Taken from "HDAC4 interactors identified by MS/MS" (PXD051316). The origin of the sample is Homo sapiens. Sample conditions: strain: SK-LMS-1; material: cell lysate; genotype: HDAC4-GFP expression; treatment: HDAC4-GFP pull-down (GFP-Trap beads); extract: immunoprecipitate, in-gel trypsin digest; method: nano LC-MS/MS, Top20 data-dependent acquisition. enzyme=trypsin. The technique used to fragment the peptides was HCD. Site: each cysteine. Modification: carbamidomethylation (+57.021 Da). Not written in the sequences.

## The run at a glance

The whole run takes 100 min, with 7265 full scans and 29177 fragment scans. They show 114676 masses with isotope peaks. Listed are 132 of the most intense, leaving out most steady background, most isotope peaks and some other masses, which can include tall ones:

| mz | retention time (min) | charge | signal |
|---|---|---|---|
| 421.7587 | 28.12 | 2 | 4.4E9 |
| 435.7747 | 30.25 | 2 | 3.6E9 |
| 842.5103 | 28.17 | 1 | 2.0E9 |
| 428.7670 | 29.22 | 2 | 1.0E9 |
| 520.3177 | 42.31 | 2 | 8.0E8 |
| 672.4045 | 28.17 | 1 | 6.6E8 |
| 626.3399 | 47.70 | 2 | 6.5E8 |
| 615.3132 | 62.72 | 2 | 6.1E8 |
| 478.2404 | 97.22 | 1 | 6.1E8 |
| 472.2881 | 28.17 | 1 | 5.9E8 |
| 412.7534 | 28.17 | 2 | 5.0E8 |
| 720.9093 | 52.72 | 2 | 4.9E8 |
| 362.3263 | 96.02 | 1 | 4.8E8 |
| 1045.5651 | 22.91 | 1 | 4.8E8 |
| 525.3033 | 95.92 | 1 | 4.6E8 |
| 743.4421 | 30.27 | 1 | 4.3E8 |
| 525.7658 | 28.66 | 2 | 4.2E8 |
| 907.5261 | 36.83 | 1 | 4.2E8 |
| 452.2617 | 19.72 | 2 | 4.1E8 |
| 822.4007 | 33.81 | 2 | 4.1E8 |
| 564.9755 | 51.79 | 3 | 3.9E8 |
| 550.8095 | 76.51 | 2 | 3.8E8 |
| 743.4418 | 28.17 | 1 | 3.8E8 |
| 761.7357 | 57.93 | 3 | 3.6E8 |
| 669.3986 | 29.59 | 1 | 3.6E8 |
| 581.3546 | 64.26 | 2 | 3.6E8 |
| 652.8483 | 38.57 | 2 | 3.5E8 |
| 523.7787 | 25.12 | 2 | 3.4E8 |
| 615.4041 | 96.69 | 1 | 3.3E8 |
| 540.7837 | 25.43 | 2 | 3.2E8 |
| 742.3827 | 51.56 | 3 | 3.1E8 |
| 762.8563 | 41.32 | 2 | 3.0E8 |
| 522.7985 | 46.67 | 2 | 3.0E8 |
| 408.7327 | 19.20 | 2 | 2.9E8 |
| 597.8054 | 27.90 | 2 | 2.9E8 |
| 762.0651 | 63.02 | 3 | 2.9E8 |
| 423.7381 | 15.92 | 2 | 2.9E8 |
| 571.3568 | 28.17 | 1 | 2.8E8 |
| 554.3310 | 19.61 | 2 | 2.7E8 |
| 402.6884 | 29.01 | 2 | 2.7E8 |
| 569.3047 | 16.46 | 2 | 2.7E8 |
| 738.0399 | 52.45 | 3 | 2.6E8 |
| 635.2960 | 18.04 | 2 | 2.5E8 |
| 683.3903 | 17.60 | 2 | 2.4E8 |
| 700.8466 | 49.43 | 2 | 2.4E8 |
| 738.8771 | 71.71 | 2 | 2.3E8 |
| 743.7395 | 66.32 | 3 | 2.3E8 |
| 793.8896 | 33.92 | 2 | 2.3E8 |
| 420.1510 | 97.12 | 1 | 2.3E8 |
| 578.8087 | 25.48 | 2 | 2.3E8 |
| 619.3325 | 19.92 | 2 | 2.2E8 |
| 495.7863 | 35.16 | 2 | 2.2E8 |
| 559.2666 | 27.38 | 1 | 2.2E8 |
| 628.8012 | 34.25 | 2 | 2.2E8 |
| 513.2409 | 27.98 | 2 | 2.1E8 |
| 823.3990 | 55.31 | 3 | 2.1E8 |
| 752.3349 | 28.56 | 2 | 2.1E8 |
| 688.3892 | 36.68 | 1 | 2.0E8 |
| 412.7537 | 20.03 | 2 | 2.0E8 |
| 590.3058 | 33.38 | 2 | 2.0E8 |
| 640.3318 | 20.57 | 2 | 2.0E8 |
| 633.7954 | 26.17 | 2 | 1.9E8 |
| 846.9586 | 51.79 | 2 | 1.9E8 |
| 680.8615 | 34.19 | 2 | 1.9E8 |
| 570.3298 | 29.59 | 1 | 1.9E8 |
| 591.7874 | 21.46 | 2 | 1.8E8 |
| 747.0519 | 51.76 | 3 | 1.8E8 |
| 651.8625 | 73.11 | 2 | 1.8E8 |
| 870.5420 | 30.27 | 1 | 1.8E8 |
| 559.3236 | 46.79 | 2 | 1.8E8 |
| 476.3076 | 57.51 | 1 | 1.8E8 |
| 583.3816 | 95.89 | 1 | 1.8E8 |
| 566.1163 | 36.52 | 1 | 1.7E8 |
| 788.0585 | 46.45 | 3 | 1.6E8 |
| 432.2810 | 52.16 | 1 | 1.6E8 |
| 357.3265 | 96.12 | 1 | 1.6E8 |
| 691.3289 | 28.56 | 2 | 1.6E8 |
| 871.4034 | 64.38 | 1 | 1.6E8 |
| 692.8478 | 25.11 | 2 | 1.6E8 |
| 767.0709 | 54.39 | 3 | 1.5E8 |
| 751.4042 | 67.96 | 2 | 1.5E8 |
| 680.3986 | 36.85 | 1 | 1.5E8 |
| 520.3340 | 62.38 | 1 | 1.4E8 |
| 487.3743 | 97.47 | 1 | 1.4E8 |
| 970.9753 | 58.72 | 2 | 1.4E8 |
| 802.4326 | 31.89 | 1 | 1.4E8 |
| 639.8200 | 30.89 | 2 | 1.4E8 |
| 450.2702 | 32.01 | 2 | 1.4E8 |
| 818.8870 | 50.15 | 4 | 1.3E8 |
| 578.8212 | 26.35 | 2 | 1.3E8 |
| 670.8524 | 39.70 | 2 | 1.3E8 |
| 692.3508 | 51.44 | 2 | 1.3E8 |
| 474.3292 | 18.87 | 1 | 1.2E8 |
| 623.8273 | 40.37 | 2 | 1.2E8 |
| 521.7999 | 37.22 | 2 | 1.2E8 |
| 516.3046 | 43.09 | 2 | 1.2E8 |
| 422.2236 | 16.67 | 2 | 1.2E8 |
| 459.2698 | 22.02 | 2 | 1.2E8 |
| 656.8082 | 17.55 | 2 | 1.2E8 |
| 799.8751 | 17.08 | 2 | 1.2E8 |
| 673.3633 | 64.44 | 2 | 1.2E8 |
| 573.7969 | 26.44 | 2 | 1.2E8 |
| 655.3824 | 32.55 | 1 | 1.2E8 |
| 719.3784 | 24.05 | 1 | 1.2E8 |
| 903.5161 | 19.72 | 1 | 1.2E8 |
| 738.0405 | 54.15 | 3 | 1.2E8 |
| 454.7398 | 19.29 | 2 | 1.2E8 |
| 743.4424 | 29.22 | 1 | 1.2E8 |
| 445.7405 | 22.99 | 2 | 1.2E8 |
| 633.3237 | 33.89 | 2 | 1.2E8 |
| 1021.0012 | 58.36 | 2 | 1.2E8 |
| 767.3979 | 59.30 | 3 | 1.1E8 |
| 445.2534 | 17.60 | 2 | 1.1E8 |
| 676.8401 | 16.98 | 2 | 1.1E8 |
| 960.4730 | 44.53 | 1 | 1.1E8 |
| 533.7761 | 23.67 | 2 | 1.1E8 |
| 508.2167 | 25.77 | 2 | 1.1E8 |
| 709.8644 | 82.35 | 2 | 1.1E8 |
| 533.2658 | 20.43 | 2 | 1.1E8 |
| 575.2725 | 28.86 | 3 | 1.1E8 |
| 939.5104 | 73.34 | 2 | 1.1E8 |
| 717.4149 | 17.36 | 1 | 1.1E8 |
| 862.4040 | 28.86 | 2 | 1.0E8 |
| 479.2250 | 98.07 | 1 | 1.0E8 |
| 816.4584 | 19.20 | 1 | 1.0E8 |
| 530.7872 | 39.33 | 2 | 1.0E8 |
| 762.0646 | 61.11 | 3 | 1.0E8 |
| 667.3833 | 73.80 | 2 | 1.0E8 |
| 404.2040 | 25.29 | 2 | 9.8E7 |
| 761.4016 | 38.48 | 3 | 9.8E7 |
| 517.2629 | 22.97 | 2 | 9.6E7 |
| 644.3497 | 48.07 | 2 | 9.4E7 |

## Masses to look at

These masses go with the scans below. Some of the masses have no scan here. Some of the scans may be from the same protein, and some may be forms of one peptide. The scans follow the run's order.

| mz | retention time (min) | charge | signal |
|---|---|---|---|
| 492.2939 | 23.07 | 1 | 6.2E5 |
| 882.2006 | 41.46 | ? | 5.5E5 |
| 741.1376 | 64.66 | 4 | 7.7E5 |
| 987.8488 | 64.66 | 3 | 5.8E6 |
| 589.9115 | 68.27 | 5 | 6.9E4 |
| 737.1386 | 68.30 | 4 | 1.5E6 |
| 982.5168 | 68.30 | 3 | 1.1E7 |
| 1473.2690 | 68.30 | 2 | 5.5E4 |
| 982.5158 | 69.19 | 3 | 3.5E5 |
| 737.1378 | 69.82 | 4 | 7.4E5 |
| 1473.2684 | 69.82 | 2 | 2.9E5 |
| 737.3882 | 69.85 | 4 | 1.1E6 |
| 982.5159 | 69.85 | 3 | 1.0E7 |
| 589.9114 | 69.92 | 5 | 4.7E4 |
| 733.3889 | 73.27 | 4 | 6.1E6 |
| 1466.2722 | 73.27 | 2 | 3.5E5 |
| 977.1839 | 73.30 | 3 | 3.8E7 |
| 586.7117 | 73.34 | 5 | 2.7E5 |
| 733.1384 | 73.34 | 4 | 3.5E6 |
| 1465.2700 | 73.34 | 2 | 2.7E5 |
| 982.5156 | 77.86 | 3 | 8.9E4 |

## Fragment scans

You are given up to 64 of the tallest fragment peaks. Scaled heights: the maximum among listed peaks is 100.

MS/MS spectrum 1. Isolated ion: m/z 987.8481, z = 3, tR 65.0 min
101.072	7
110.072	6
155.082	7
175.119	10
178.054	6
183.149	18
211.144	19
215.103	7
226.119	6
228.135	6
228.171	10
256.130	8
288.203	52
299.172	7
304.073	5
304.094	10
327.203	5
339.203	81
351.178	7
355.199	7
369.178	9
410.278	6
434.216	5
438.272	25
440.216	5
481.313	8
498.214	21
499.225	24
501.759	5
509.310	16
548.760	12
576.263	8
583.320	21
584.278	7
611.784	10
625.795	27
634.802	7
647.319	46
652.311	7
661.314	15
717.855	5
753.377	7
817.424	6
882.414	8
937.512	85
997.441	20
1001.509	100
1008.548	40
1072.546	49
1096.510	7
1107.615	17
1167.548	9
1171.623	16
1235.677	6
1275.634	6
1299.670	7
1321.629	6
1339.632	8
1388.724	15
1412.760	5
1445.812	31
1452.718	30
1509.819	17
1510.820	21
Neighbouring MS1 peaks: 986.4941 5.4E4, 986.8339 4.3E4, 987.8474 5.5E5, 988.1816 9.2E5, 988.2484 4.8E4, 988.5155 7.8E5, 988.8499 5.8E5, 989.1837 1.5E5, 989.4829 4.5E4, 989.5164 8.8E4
Fragment matches: 1001.509 is y9 | 937.512 is y9-CH4SO | 339.203 is int. PLQ | 288.203 is y2 | 1072.546 is y10 | 647.319 is y5 | 1008.548 is y10-CH4SO | 1445.812 is y14-CH4SO | 1452.718 is b14 | 625.795 is b12-H2O^2 | 438.272 is int. PLQV | 499.225 is b9^2 | 583.320 is y5-CH4SO | 498.214 is b4 | 1510.820 is y14 iso1 | 997.441 is b9 | 211.144 is int. LP | 183.149 is int. LP-CO | 1509.819 is y14 | 1107.615 is y11-CH4SO | 1171.623 is y11 | 509.310 is int. PLQVA | 1388.724 is b14-CH4SO | 661.314 is b13-H2O^2 | 548.760 is b10^2 | 175.119 is y1 | 1167.548 is b11 | 1339.632 is b13 | 256.130 is int. APS | 882.414 is b8 | 1299.670 is y12 | 634.802 is b12^2 | 215.103 is int. VD | 101.072 is Q immonium | 355.199 is int. VAPS | 1096.510 is b10 | 351.178 is b3 | 299.172 is int. QVA | 584.278 is b11^2 | 817.424 is y7 | 228.135 is int. QV | 1275.634 is b13-CH4SO | 1321.629 is b13-H2O | 110.072 is H immonium | 1235.677 is y12-CH4SO | 1412.760 is y13 | 717.855 is b14-H2O^2 | 434.216 is b4-CH4SO
Peptide matches:
* VNHM(+15.99)PSTVDVATALPLQVAPSAVPM(+15.99)DLR (99%)
Protein: Histone deacetylase 4 (HDAC4, P56524)

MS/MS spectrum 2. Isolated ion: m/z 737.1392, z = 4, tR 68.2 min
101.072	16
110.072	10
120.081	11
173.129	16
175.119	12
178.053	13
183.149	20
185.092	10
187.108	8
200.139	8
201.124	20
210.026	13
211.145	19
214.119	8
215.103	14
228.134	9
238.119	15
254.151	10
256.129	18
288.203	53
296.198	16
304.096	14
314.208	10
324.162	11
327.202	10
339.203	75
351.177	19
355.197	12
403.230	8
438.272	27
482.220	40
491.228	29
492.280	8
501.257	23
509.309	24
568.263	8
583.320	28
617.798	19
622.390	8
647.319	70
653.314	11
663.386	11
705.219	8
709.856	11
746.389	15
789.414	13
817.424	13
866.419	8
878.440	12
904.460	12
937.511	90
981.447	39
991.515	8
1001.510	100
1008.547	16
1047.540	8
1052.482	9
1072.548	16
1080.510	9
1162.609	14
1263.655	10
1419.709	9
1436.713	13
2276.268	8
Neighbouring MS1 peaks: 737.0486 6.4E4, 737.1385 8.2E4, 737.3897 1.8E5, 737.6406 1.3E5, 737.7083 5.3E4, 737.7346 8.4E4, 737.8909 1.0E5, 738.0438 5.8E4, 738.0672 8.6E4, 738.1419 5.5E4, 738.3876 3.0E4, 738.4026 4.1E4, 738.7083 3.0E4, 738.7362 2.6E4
Against scan 1, the neutral mass is about 15.99 Da lighter. The peaks in common include that scan's b3, y1, y2, y5, y7, y9 and y10. Shifted by that mass, divided by the ion's charge: scan 1's b4 to 482.220, b8 to 866.419, b9 to 981.447, b9^2 to 491.228, b10 to 1080.510.
Fragment matches: 1001.510 is y9 | 937.511 is y9-CH4SO | 339.203 is int. PLQ | 647.319 is y5 | 288.203 is y2 | 482.220 is b4 | 981.447 is b9 | 491.228 is b9^2 | 583.320 is y5-CH4SO | 438.272 is int. PLQV | 509.309 is int. PLQVA | 501.257 is y9^2 | 183.149 is int. LP-CO | 201.124 is int. TV | 617.798 is b12-H2O^2 | 211.145 is int. LP | 351.177 is b3 | 256.129 is int. APS | 1008.547 is y10-CH4SO | 101.072 is Q immonium | 173.129 is int. TV-CO | 1072.548 is y10 | 238.119 is int. APS-H2O | 746.389 is y6 | 215.103 is int. VD | 1436.713 is b14 | 817.424 is y7 | 904.460 is y8 | 355.197 is int. VAPS | 175.119 is y1 | 653.314 is b13-H2O^2 | 324.162 is y5^2 | 709.856 is b14-H2O^2 | 185.092 is int. PS | 110.072 is H immonium | 1080.510 is b10 | 1419.709 is b14-NH3 | 228.134 is int. QV | 200.139 is int. QV-CO | 214.119 is b2 | 866.419 is b8 | 187.108 is int. VD-CO | 403.230 is y3
Peptide matches:
* VNHMPSTVDVATALPLQVAPSAVPM(+15.99)DLR (99%)
Protein: Histone deacetylase 4 (HDAC4, P56524)

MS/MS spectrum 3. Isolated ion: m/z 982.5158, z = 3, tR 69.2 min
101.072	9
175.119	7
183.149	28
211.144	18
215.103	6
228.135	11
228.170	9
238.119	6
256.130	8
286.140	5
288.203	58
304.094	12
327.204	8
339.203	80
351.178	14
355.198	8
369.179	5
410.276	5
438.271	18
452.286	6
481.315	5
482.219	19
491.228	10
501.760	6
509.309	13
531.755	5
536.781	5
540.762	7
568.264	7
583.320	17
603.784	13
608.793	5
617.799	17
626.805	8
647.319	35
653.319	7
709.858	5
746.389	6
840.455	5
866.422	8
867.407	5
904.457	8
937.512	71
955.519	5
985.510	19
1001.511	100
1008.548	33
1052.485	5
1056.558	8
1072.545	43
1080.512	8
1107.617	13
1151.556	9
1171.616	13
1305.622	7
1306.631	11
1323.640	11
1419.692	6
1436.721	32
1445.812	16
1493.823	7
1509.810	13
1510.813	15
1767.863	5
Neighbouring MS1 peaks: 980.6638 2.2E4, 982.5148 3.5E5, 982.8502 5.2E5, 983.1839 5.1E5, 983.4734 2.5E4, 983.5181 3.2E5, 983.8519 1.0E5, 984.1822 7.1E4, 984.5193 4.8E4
The same neutral mass as scan 2, in a different charge state. Shared peaks include scan 2's b14, y1, y2, y5, y6, y8, y9 and y10.
Fragment matches: 1001.511 is y9 | 339.203 is int. PLQ | 937.512 is y9-CH4SO | 288.203 is y2 | 1072.545 is y10 | 647.319 is y5 | 1008.548 is y10-CH4SO | 1436.721 is b14 | 183.149 is int. LP-CO | 482.219 is b4 | 211.144 is int. LP | 438.271 is int. PLQV | 583.320 is y5-CH4SO | 617.799 is b12-H2O^2 | 1445.812 is y14-CH4SO | 1510.813 is y14 iso1 | 351.178 is b3 | 1171.616 is y11 | 1509.810 is y14 | 1107.617 is y11-CH4SO | 509.309 is int. PLQVA | 1323.640 is b13 | 1306.631 is b13-H2O iso1 | 228.135 is int. QV | 491.228 is b9^2 | 101.072 is Q immonium | 1151.556 is b11 | 256.130 is int. APS | 626.805 is b12^2 | 1080.512 is b10 | 355.198 is int. VAPS | 866.422 is b8 | 904.457 is y8 | 653.319 is b13-H2O^2 | 175.119 is y1 | 1305.622 is b13-H2O | 540.762 is b10^2 | 215.103 is int. VD | 746.389 is y6 | 452.286 is int. LPLQ | 1419.692 is b14-NH3 | 238.119 is int. APS-H2O | 709.858 is b14-H2O^2 | 531.755 is b10-H2O^2 | 536.781 is y10^2 | 286.140 is int. PST | 840.455 is y8-CH4SO
Peptide matches:
* VNHMPSTVDVATALPLQVAPSAVPM(+15.99)DLR (99%)
Protein: Histone deacetylase 4 (HDAC4, P56524)

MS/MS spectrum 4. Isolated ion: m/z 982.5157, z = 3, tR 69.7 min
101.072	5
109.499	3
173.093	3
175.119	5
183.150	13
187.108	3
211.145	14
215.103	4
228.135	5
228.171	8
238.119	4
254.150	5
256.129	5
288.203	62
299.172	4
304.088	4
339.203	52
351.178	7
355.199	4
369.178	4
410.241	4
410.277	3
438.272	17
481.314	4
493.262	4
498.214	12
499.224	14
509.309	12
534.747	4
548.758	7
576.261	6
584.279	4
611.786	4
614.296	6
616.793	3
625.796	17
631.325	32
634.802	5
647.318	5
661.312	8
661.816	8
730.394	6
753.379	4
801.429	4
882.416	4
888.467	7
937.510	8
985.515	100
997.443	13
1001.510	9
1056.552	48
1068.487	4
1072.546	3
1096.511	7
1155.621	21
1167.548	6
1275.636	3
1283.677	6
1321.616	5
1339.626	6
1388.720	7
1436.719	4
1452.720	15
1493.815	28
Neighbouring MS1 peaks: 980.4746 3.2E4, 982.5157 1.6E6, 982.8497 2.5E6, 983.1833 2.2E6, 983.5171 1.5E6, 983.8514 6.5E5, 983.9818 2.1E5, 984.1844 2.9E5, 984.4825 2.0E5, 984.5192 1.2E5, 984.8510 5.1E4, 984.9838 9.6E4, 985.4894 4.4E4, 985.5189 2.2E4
Same precursor as scan 3. A modification may sit on another residue here, which would move the fragments between the two sites. Shared peaks include scan 3's b3, y1 and y2.
Fragment matches: 985.515 is y9 | 288.203 is y2 | 339.203 is int. PLQ | 1056.552 is y10 | 631.325 is y5 | 1493.815 is y14 | 1155.621 is y11 | 438.272 is int. PLQV | 625.796 is b12-H2O^2 | 1452.720 is b14 | 499.224 is b9^2 | 211.145 is int. LP | 997.443 is b9 | 183.150 is int. LP-CO | 509.309 is int. PLQVA | 498.214 is b4 | 661.816 is b13-H2O^2 iso1 | 661.312 is b13-H2O^2 | 1096.511 is b10 | 548.758 is b10^2 | 1388.720 is b14-CH4SO | 351.178 is b3 | 888.467 is y8 | 1167.548 is b11 | 1339.626 is b13 | 730.394 is y6 | 614.296 is y5-NH3 | 1283.677 is y12 | 175.119 is y1 | 634.802 is b12^2 | 1321.616 is b13-H2O | 256.129 is int. APS | 228.135 is int. QV | 101.072 is Q immonium | 238.119 is int. APS-H2O | 801.429 is y7 | 882.416 is b8 | 355.199 is int. VAPS | 215.103 is int. VD | 584.279 is b11^2 | 493.262 is y9^2 | 299.172 is int. QVA | 1275.636 is b13-CH4SO | 173.093 is int. AT | 187.108 is int. VD-CO
Peptide matches:
* VNHM(+15.99)PSTVDVATALPLQVAPSAVPMDLR (99%)
Protein: Histone deacetylase 4 (HDAC4, P56524)

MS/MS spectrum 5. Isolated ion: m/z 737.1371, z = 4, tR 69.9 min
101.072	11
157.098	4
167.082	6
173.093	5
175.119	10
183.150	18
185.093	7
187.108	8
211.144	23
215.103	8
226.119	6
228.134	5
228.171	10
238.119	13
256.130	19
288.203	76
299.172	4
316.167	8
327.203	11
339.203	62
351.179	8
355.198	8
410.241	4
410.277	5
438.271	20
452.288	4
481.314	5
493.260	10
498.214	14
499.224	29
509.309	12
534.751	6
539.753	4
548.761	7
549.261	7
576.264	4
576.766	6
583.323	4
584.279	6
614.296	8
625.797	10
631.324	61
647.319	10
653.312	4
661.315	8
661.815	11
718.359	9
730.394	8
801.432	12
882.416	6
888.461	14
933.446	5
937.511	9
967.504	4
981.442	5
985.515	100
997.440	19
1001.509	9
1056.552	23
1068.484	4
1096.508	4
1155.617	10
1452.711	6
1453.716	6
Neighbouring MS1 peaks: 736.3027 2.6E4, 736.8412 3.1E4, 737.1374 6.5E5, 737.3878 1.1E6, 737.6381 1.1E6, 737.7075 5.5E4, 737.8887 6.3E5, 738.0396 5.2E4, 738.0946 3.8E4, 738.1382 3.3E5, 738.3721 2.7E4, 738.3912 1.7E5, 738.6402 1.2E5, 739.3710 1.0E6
The same neutral mass as scan 4, in a different charge state and at about the same time. The peaks in common include that scan's y5, y6, y7, y8, y9, y9^2, y10 and y11.
Fragment matches: 985.515 is y9 | 288.203 is y2 | 339.203 is int. PLQ | 631.324 is y5 | 499.224 is b9^2 | 1056.552 is y10 | 211.144 is int. LP | 438.271 is int. PLQV | 997.440 is b9 | 256.130 is int. APS | 183.150 is int. LP-CO | 498.214 is b4 | 888.461 is y8 | 238.119 is int. APS-H2O | 509.309 is int. PLQVA | 801.432 is y7 | 101.072 is Q immonium | 661.815 is b13-H2O^2 iso1 | 1155.617 is y11 | 175.119 is y1 | 625.797 is b12-H2O^2 | 493.260 is y9^2 | 730.394 is y6 | 351.179 is b3 | 355.198 is int. VAPS | 187.108 is int. VD-CO | 614.296 is y5-NH3 | 661.315 is b13-H2O^2 | 215.103 is int. VD | 316.167 is y5^2 | 549.261 is b10^2 iso1 | 185.093 is int. PS | 548.761 is b10^2 | 584.279 is b11^2 | 1453.716 is b14 iso1 | 1452.711 is b14 | 882.416 is b8 | 167.082 is int. PS-H2O | 933.446 is b9-CH4SO | 228.134 is int. QV | 173.093 is int. AT | 967.504 is y9-H2O | 539.753 is b10-H2O^2 | 157.098 is int. PS-CO | 1096.508 is b10 | 299.172 is int. QVA | 452.288 is int. LPLQ
Peptide matches:
* VNHM(+15.99)PSTVDVATALPLQVAPSAVPMDLR (99%)
Protein: Histone deacetylase 4 (HDAC4, P56524)

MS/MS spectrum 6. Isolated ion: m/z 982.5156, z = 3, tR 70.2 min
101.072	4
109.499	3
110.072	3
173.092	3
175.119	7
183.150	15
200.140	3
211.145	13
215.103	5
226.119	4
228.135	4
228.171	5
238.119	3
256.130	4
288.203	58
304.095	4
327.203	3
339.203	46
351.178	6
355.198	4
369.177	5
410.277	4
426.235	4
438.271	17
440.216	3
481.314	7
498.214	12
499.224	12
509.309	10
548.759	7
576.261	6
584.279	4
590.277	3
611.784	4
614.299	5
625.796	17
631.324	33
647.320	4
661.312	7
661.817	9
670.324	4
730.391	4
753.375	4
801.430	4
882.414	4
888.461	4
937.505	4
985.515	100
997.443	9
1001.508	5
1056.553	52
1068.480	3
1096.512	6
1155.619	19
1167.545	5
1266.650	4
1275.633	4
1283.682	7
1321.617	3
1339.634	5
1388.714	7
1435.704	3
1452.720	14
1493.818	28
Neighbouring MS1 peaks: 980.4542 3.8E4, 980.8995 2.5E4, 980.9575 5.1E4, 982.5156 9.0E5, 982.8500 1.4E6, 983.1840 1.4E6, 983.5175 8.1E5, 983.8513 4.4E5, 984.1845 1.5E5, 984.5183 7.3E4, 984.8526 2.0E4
Same precursor as scan 4. Shared peaks include that scan's y6, y7, y8, y9, y10, y11, y12 and y14.
Fragment matches: 985.515 is y9 | 288.203 is y2 | 1056.553 is y10 | 339.203 is int. PLQ | 631.324 is y5 | 1493.818 is y14 | 1155.619 is y11 | 438.271 is int. PLQV | 625.796 is b12-H2O^2 | 183.150 is int. LP-CO | 1452.720 is b14 | 211.145 is int. LP | 498.214 is b4 | 499.224 is b9^2 | 509.309 is int. PLQVA | 997.443 is b9 | 661.817 is b13-H2O^2 iso1 | 1388.714 is b14-CH4SO | 548.759 is b10^2 | 1283.682 is y12 | 661.312 is b13-H2O^2 | 175.119 is y1 | 351.178 is b3 | 1096.512 is b10 | 614.299 is y5-NH3 | 1339.634 is b13 | 1167.545 is b11 | 215.103 is int. VD | 584.279 is b11^2 | 730.391 is y6 | 256.130 is int. APS | 101.072 is Q immonium | 882.414 is b8 | 888.461 is y8 | 1275.633 is b13-CH4SO | 355.198 is int. VAPS | 228.135 is int. QV | 801.430 is y7 | 670.324 is b13^2 | 1266.650 is y12-NH3 | 110.072 is H immonium | 238.119 is int. APS-H2O | 1321.617 is b13-H2O | 173.092 is int. AT | 200.140 is int. QV-CO
Peptide matches:
* VNHM(+15.99)PSTVDVATALPLQVAPSAVPMDLR (99%)
Protein: Histone deacetylase 4 (HDAC4, P56524)

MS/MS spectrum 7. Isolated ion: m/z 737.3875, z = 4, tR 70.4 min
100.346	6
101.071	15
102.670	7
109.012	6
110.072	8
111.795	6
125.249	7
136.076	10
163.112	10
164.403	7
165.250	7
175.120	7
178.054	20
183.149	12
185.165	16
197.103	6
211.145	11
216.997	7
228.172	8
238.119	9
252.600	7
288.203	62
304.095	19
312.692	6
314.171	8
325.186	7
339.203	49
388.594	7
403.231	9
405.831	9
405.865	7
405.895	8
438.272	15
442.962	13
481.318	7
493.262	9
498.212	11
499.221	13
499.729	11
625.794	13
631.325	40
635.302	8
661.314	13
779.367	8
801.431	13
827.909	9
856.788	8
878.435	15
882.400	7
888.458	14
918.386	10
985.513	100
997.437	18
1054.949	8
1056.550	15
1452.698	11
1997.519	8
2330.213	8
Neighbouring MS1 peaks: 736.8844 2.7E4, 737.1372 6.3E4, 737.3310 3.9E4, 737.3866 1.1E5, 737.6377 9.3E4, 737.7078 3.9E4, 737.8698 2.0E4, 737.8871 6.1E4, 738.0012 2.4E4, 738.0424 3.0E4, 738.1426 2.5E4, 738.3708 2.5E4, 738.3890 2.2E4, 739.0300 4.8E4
Fragment matches: 985.513 is y9 | 288.203 is y2 | 339.203 is int. PLQ | 631.325 is y5 | 997.437 is b9 | 1056.550 is y10 | 101.071 is Q immonium | 438.272 is int. PLQV | 888.458 is y8 | 661.314 is b13-H2O^2 | 801.431 is y7 | 625.794 is b12-H2O^2 | 499.221 is b9^2 | 183.149 is int. LP-CO | 211.145 is int. LP | 1452.698 is b14 | 498.212 is b4 | 493.262 is y9^2 | 403.231 is y3 | 110.072 is H immonium | 314.171 is int. VDV | 882.400 is b8 | 175.120 is y1
Peptide matches:
* VNHM(+15.99)PSTVDVATALPLQVAPSAVPMDLR as its M+1 isotope (90%)
Protein: Histone deacetylase 4 (HDAC4, P56524)

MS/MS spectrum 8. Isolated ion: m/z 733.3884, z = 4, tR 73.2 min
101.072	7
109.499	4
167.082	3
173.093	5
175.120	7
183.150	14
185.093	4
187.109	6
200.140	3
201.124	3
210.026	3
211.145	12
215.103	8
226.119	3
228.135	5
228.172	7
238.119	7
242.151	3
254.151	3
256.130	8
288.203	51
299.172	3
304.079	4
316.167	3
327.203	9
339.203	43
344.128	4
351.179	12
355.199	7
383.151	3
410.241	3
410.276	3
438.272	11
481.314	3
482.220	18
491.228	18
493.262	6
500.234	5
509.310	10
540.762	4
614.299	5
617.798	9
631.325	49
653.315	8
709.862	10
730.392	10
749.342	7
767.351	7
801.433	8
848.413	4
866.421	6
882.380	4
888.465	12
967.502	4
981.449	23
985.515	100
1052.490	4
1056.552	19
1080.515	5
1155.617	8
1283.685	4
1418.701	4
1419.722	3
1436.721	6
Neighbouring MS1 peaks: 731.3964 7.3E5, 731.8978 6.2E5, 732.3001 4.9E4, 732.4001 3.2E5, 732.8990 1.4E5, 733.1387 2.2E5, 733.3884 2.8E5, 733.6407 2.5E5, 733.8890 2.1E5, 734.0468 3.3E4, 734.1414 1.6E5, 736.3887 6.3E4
Fragment matches: 985.515 is y9 | 288.203 is y2 | 631.325 is y5 | 339.203 is int. PLQ | 981.449 is b9 | 1056.552 is y10 | 482.220 is b4 | 491.228 is b9^2 | 183.150 is int. LP-CO | 351.179 is b3 | 211.145 is int. LP | 888.465 is y8 | 438.272 is int. PLQV | 509.310 is int. PLQVA | 709.862 is b14-H2O^2 | 730.392 is y6 | 617.798 is b12-H2O^2 | 256.130 is int. APS | 801.433 is y7 | 1155.617 is y11 | 215.103 is int. VD | 653.315 is b13-H2O^2 | 175.120 is y1 | 101.072 is Q immonium | 238.119 is int. APS-H2O | 767.351 is b7 | 749.342 is b7-H2O | 355.199 is int. VAPS | 866.421 is b8 | 1436.721 is b14 | 187.109 is int. VD-CO | 493.262 is y9^2 | 228.135 is int. QV | 614.299 is y5-NH3 | 173.093 is int. AT | 1080.515 is b10 | 500.234 is int. PSTVD | 185.093 is int. PS | 344.128 is int. PMD | 540.762 is b10^2 | 967.502 is y9-H2O | 1418.701 is b14-H2O | 1283.685 is y12 | 848.413 is b8-H2O | 200.140 is int. QV-CO | 201.124 is int. TV | 316.167 is y5^2 | 167.082 is int. PS-H2O | 299.172 is int. QVA | 242.151 is int. LQ | 383.151 is int. NHM
Peptide matches:
* VNHMPSTVDVATALPLQVAPSAVPMDLR as its M+1 isotope (98%)
Protein: Histone deacetylase 4 (HDAC4, P56524)

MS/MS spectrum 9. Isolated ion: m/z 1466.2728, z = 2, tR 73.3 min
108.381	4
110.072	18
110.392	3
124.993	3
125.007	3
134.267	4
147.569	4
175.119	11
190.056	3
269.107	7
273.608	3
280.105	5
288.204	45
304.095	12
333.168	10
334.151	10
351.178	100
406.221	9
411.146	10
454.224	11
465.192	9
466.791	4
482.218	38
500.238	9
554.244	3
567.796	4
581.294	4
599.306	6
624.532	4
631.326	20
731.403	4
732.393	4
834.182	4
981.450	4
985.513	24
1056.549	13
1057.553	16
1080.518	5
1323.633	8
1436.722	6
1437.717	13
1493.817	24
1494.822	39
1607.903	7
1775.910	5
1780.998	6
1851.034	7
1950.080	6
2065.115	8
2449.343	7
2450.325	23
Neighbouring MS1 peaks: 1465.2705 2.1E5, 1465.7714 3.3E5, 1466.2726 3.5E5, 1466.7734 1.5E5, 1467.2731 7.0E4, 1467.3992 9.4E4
Fragment matches: 351.178 is b3 | 288.204 is y2 | 1494.822 is y14 | 482.218 is b4 | 985.513 is y9 | 631.326 is y5 | 110.072 is H immonium | 1057.553 is y10 iso1 | 1056.549 is y10 | 1437.717 is b14 iso1 | 454.224 is a4 | 175.119 is y1 | 334.151 is b3-NH3 | 333.168 is b3-H2O | 500.238 is int. PSTVD | 465.192 is b4-NH3 | 2065.115 is y20 | 1323.633 is b13 | 1851.034 is y18 | 1607.903 is y15 | 269.107 is int. HM | 2449.343 is y24 | 1436.722 is b14 | 599.306 is int. PSTVDV | 1950.080 is y19 | 1080.518 is b10 | 1775.910 is b17 | 981.450 is b9
Peptide matches:
* VNHMPSTVDVATALPLQ(+0.98)VAPSAVPMDLR as its M+1 isotope (90%)
Protein: Histone deacetylase 4 (HDAC4, P56524)

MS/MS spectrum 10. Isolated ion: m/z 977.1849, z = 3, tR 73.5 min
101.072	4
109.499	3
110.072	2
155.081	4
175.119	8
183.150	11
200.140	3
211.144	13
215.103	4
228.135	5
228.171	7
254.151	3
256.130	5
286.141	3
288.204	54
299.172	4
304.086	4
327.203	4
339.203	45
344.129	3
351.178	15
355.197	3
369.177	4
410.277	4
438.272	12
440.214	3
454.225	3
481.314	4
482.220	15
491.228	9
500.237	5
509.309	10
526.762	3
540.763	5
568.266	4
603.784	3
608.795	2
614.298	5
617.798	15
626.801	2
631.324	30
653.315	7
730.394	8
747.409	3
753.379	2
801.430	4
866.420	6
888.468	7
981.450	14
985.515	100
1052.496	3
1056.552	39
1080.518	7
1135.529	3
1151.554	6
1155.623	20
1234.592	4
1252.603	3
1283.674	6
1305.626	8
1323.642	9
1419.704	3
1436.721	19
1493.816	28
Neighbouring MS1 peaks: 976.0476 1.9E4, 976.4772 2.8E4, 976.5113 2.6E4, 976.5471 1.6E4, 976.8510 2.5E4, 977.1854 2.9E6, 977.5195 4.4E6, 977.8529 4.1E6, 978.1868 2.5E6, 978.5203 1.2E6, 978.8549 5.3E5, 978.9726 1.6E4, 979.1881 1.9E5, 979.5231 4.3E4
Relative to scan 5, the neutral mass is about 15.99 Da lighter. Shared peaks include scan 5's y2, y5, y6, y7, y8, y9, y10 and y11. Moved by the same mass, divided by the ion's charge: that scan's b4 to 482.220, b8 to 866.420, b9 to 981.450, b9^2 to 491.228, b10 to 1080.518.
Fragment matches: 985.515 is y9 | 288.204 is y2 | 339.203 is int. PLQ | 1056.552 is y10 | 631.324 is y5 | 1493.816 is y14 | 1155.623 is y11 | 1436.721 is b14 | 617.798 is b12-H2O^2 | 351.178 is b3 | 482.220 is b4 | 981.450 is b9 | 211.144 is int. LP | 438.272 is int. PLQV | 183.150 is int. LP-CO | 509.309 is int. PLQVA | 491.228 is b9^2 | 1323.642 is b13 | 1305.626 is b13-H2O | 730.394 is y6 | 175.119 is y1 | 1080.518 is b10 | 888.468 is y8 | 653.315 is b13-H2O^2 | 1283.674 is y12 | 866.420 is b8 | 1151.554 is b11 | 500.237 is int. PSTVD | 614.298 is y5-NH3 | 256.130 is int. APS | 228.135 is int. QV | 540.763 is b10^2 | 1234.592 is b12-H2O | 215.103 is int. VD | 299.172 is int. QVA | 101.072 is Q immonium | 801.430 is y7 | 355.197 is int. VAPS | 454.225 is a4 | 200.140 is int. QV-CO | 286.141 is int. PST | 747.409 is y14^2 | 344.129 is int. PMD | 1252.603 is b12 | 1419.704 is b14-NH3 | 626.801 is b12^2 | 110.072 is H immonium
Peptide matches:
* VNHMPSTVDVATALPLQVAPSAVPMDLR (99%)
Protein: Histone deacetylase 4 (HDAC4, P56524)

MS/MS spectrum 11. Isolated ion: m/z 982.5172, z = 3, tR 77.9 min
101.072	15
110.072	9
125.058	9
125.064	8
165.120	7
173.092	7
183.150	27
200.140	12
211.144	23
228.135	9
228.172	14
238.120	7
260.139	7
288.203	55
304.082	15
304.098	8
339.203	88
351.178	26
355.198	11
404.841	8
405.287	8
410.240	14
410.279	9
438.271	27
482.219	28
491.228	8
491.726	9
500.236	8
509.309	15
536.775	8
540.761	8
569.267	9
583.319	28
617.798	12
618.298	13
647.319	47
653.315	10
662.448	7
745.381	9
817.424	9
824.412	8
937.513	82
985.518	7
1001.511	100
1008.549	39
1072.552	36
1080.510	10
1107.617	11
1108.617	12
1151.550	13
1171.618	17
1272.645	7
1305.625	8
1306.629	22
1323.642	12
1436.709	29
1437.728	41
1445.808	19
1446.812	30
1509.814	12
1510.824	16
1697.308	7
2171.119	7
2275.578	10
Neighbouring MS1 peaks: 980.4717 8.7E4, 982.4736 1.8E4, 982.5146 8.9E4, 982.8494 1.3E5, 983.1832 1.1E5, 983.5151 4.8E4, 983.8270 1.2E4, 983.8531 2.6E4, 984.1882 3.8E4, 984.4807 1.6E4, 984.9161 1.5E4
The same neutral mass as scan 2, in a different charge state, but 10 min later. The peaks in common include that scan's b9^2, b10, b14, y2, y5, y7, y9 and y10.
Fragment matches: 1001.511 is y9 | 339.203 is int. PLQ | 937.513 is y9-CH4SO | 288.203 is y2 | 647.319 is y5 | 1008.549 is y10-CH4SO | 1072.552 is y10 | 1446.812 is y14-CH4SO iso1 | 1436.709 is b14 | 583.319 is y5-CH4SO | 482.219 is b4 | 183.150 is int. LP-CO | 438.271 is int. PLQV | 351.178 is b3 | 211.144 is int. LP | 1306.629 is b13-NH3 | 1445.808 is y14-CH4SO | 1171.618 is y11 | 1510.824 is y14 iso1 | 101.072 is Q immonium | 509.309 is int. PLQVA | 618.298 is b12-NH3^2 | 1151.550 is b11 | 617.798 is b12-H2O^2 | 1323.642 is b13 | 1509.814 is y14 | 1108.617 is y11-CH4SO iso1 | 200.140 is int. QV-CO | 355.198 is int. VAPS | 1107.617 is y11-CH4SO | 653.315 is b13-H2O^2 | 1080.510 is b10 | 817.424 is y7 | 110.072 is H immonium | 228.135 is int. QV | 491.726 is b9^2 iso1 | 1305.625 is b13-H2O | 491.228 is b9^2 | 540.761 is b10^2 | 500.236 is int. PSTVD | 536.775 is y10^2 | 173.092 is int. AT
Peptide matches:
* VNHMPSTVDVATALPLQVAPSAVPM(+15.99)DLR (90%)
Protein: Histone deacetylase 4 (HDAC4, P56524)

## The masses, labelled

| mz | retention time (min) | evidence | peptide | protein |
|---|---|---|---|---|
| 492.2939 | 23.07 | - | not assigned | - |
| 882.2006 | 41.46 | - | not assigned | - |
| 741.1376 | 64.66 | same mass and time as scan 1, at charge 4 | VNHM(+15.99)PSTVDVATALPLQVAPSAVPM(+15.99)DLR | HDAC4 |
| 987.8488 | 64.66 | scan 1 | VNHM(+15.99)PSTVDVATALPLQVAPSAVPM(+15.99)DLR | HDAC4 |
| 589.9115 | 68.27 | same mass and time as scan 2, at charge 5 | VNHMPSTVDVATALPLQVAPSAVPM(+15.99)DLR | HDAC4 |
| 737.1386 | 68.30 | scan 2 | VNHMPSTVDVATALPLQVAPSAVPM(+15.99)DLR | HDAC4 |
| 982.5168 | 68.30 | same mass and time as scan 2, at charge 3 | VNHMPSTVDVATALPLQVAPSAVPM(+15.99)DLR | HDAC4 |
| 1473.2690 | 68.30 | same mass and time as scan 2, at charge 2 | VNHMPSTVDVATALPLQVAPSAVPM(+15.99)DLR | HDAC4 |
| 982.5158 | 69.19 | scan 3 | VNHMPSTVDVATALPLQVAPSAVPM(+15.99)DLR | HDAC4 |
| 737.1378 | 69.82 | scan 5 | VNHM(+15.99)PSTVDVATALPLQVAPSAVPMDLR | HDAC4 |
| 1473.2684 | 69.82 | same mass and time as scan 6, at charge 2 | VNHM(+15.99)PSTVDVATALPLQVAPSAVPMDLR | HDAC4 |
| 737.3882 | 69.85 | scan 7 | VNHM(+15.99)PSTVDVATALPLQVAPSAVPMDLR as its M+1 isotope | HDAC4 |
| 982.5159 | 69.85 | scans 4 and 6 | VNHM(+15.99)PSTVDVATALPLQVAPSAVPMDLR | HDAC4 |
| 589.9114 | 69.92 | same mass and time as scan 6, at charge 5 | VNHM(+15.99)PSTVDVATALPLQVAPSAVPMDLR | HDAC4 |
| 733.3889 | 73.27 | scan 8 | VNHMPSTVDVATALPLQVAPSAVPMDLR as its M+1 isotope | HDAC4 |
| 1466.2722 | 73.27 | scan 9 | VNHMPSTVDVATALPLQ(+0.98)VAPSAVPMDLR as its M+1 isotope | HDAC4 |
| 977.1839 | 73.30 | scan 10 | VNHMPSTVDVATALPLQVAPSAVPMDLR | HDAC4 |
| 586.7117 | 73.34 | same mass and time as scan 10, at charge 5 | VNHMPSTVDVATALPLQVAPSAVPMDLR | HDAC4 |
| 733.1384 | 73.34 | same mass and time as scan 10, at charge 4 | VNHMPSTVDVATALPLQVAPSAVPMDLR | HDAC4 |
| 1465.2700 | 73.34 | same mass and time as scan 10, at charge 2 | VNHMPSTVDVATALPLQVAPSAVPMDLR | HDAC4 |
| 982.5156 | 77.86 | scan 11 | VNHMPSTVDVATALPLQVAPSAVPM(+15.99)DLR | HDAC4 |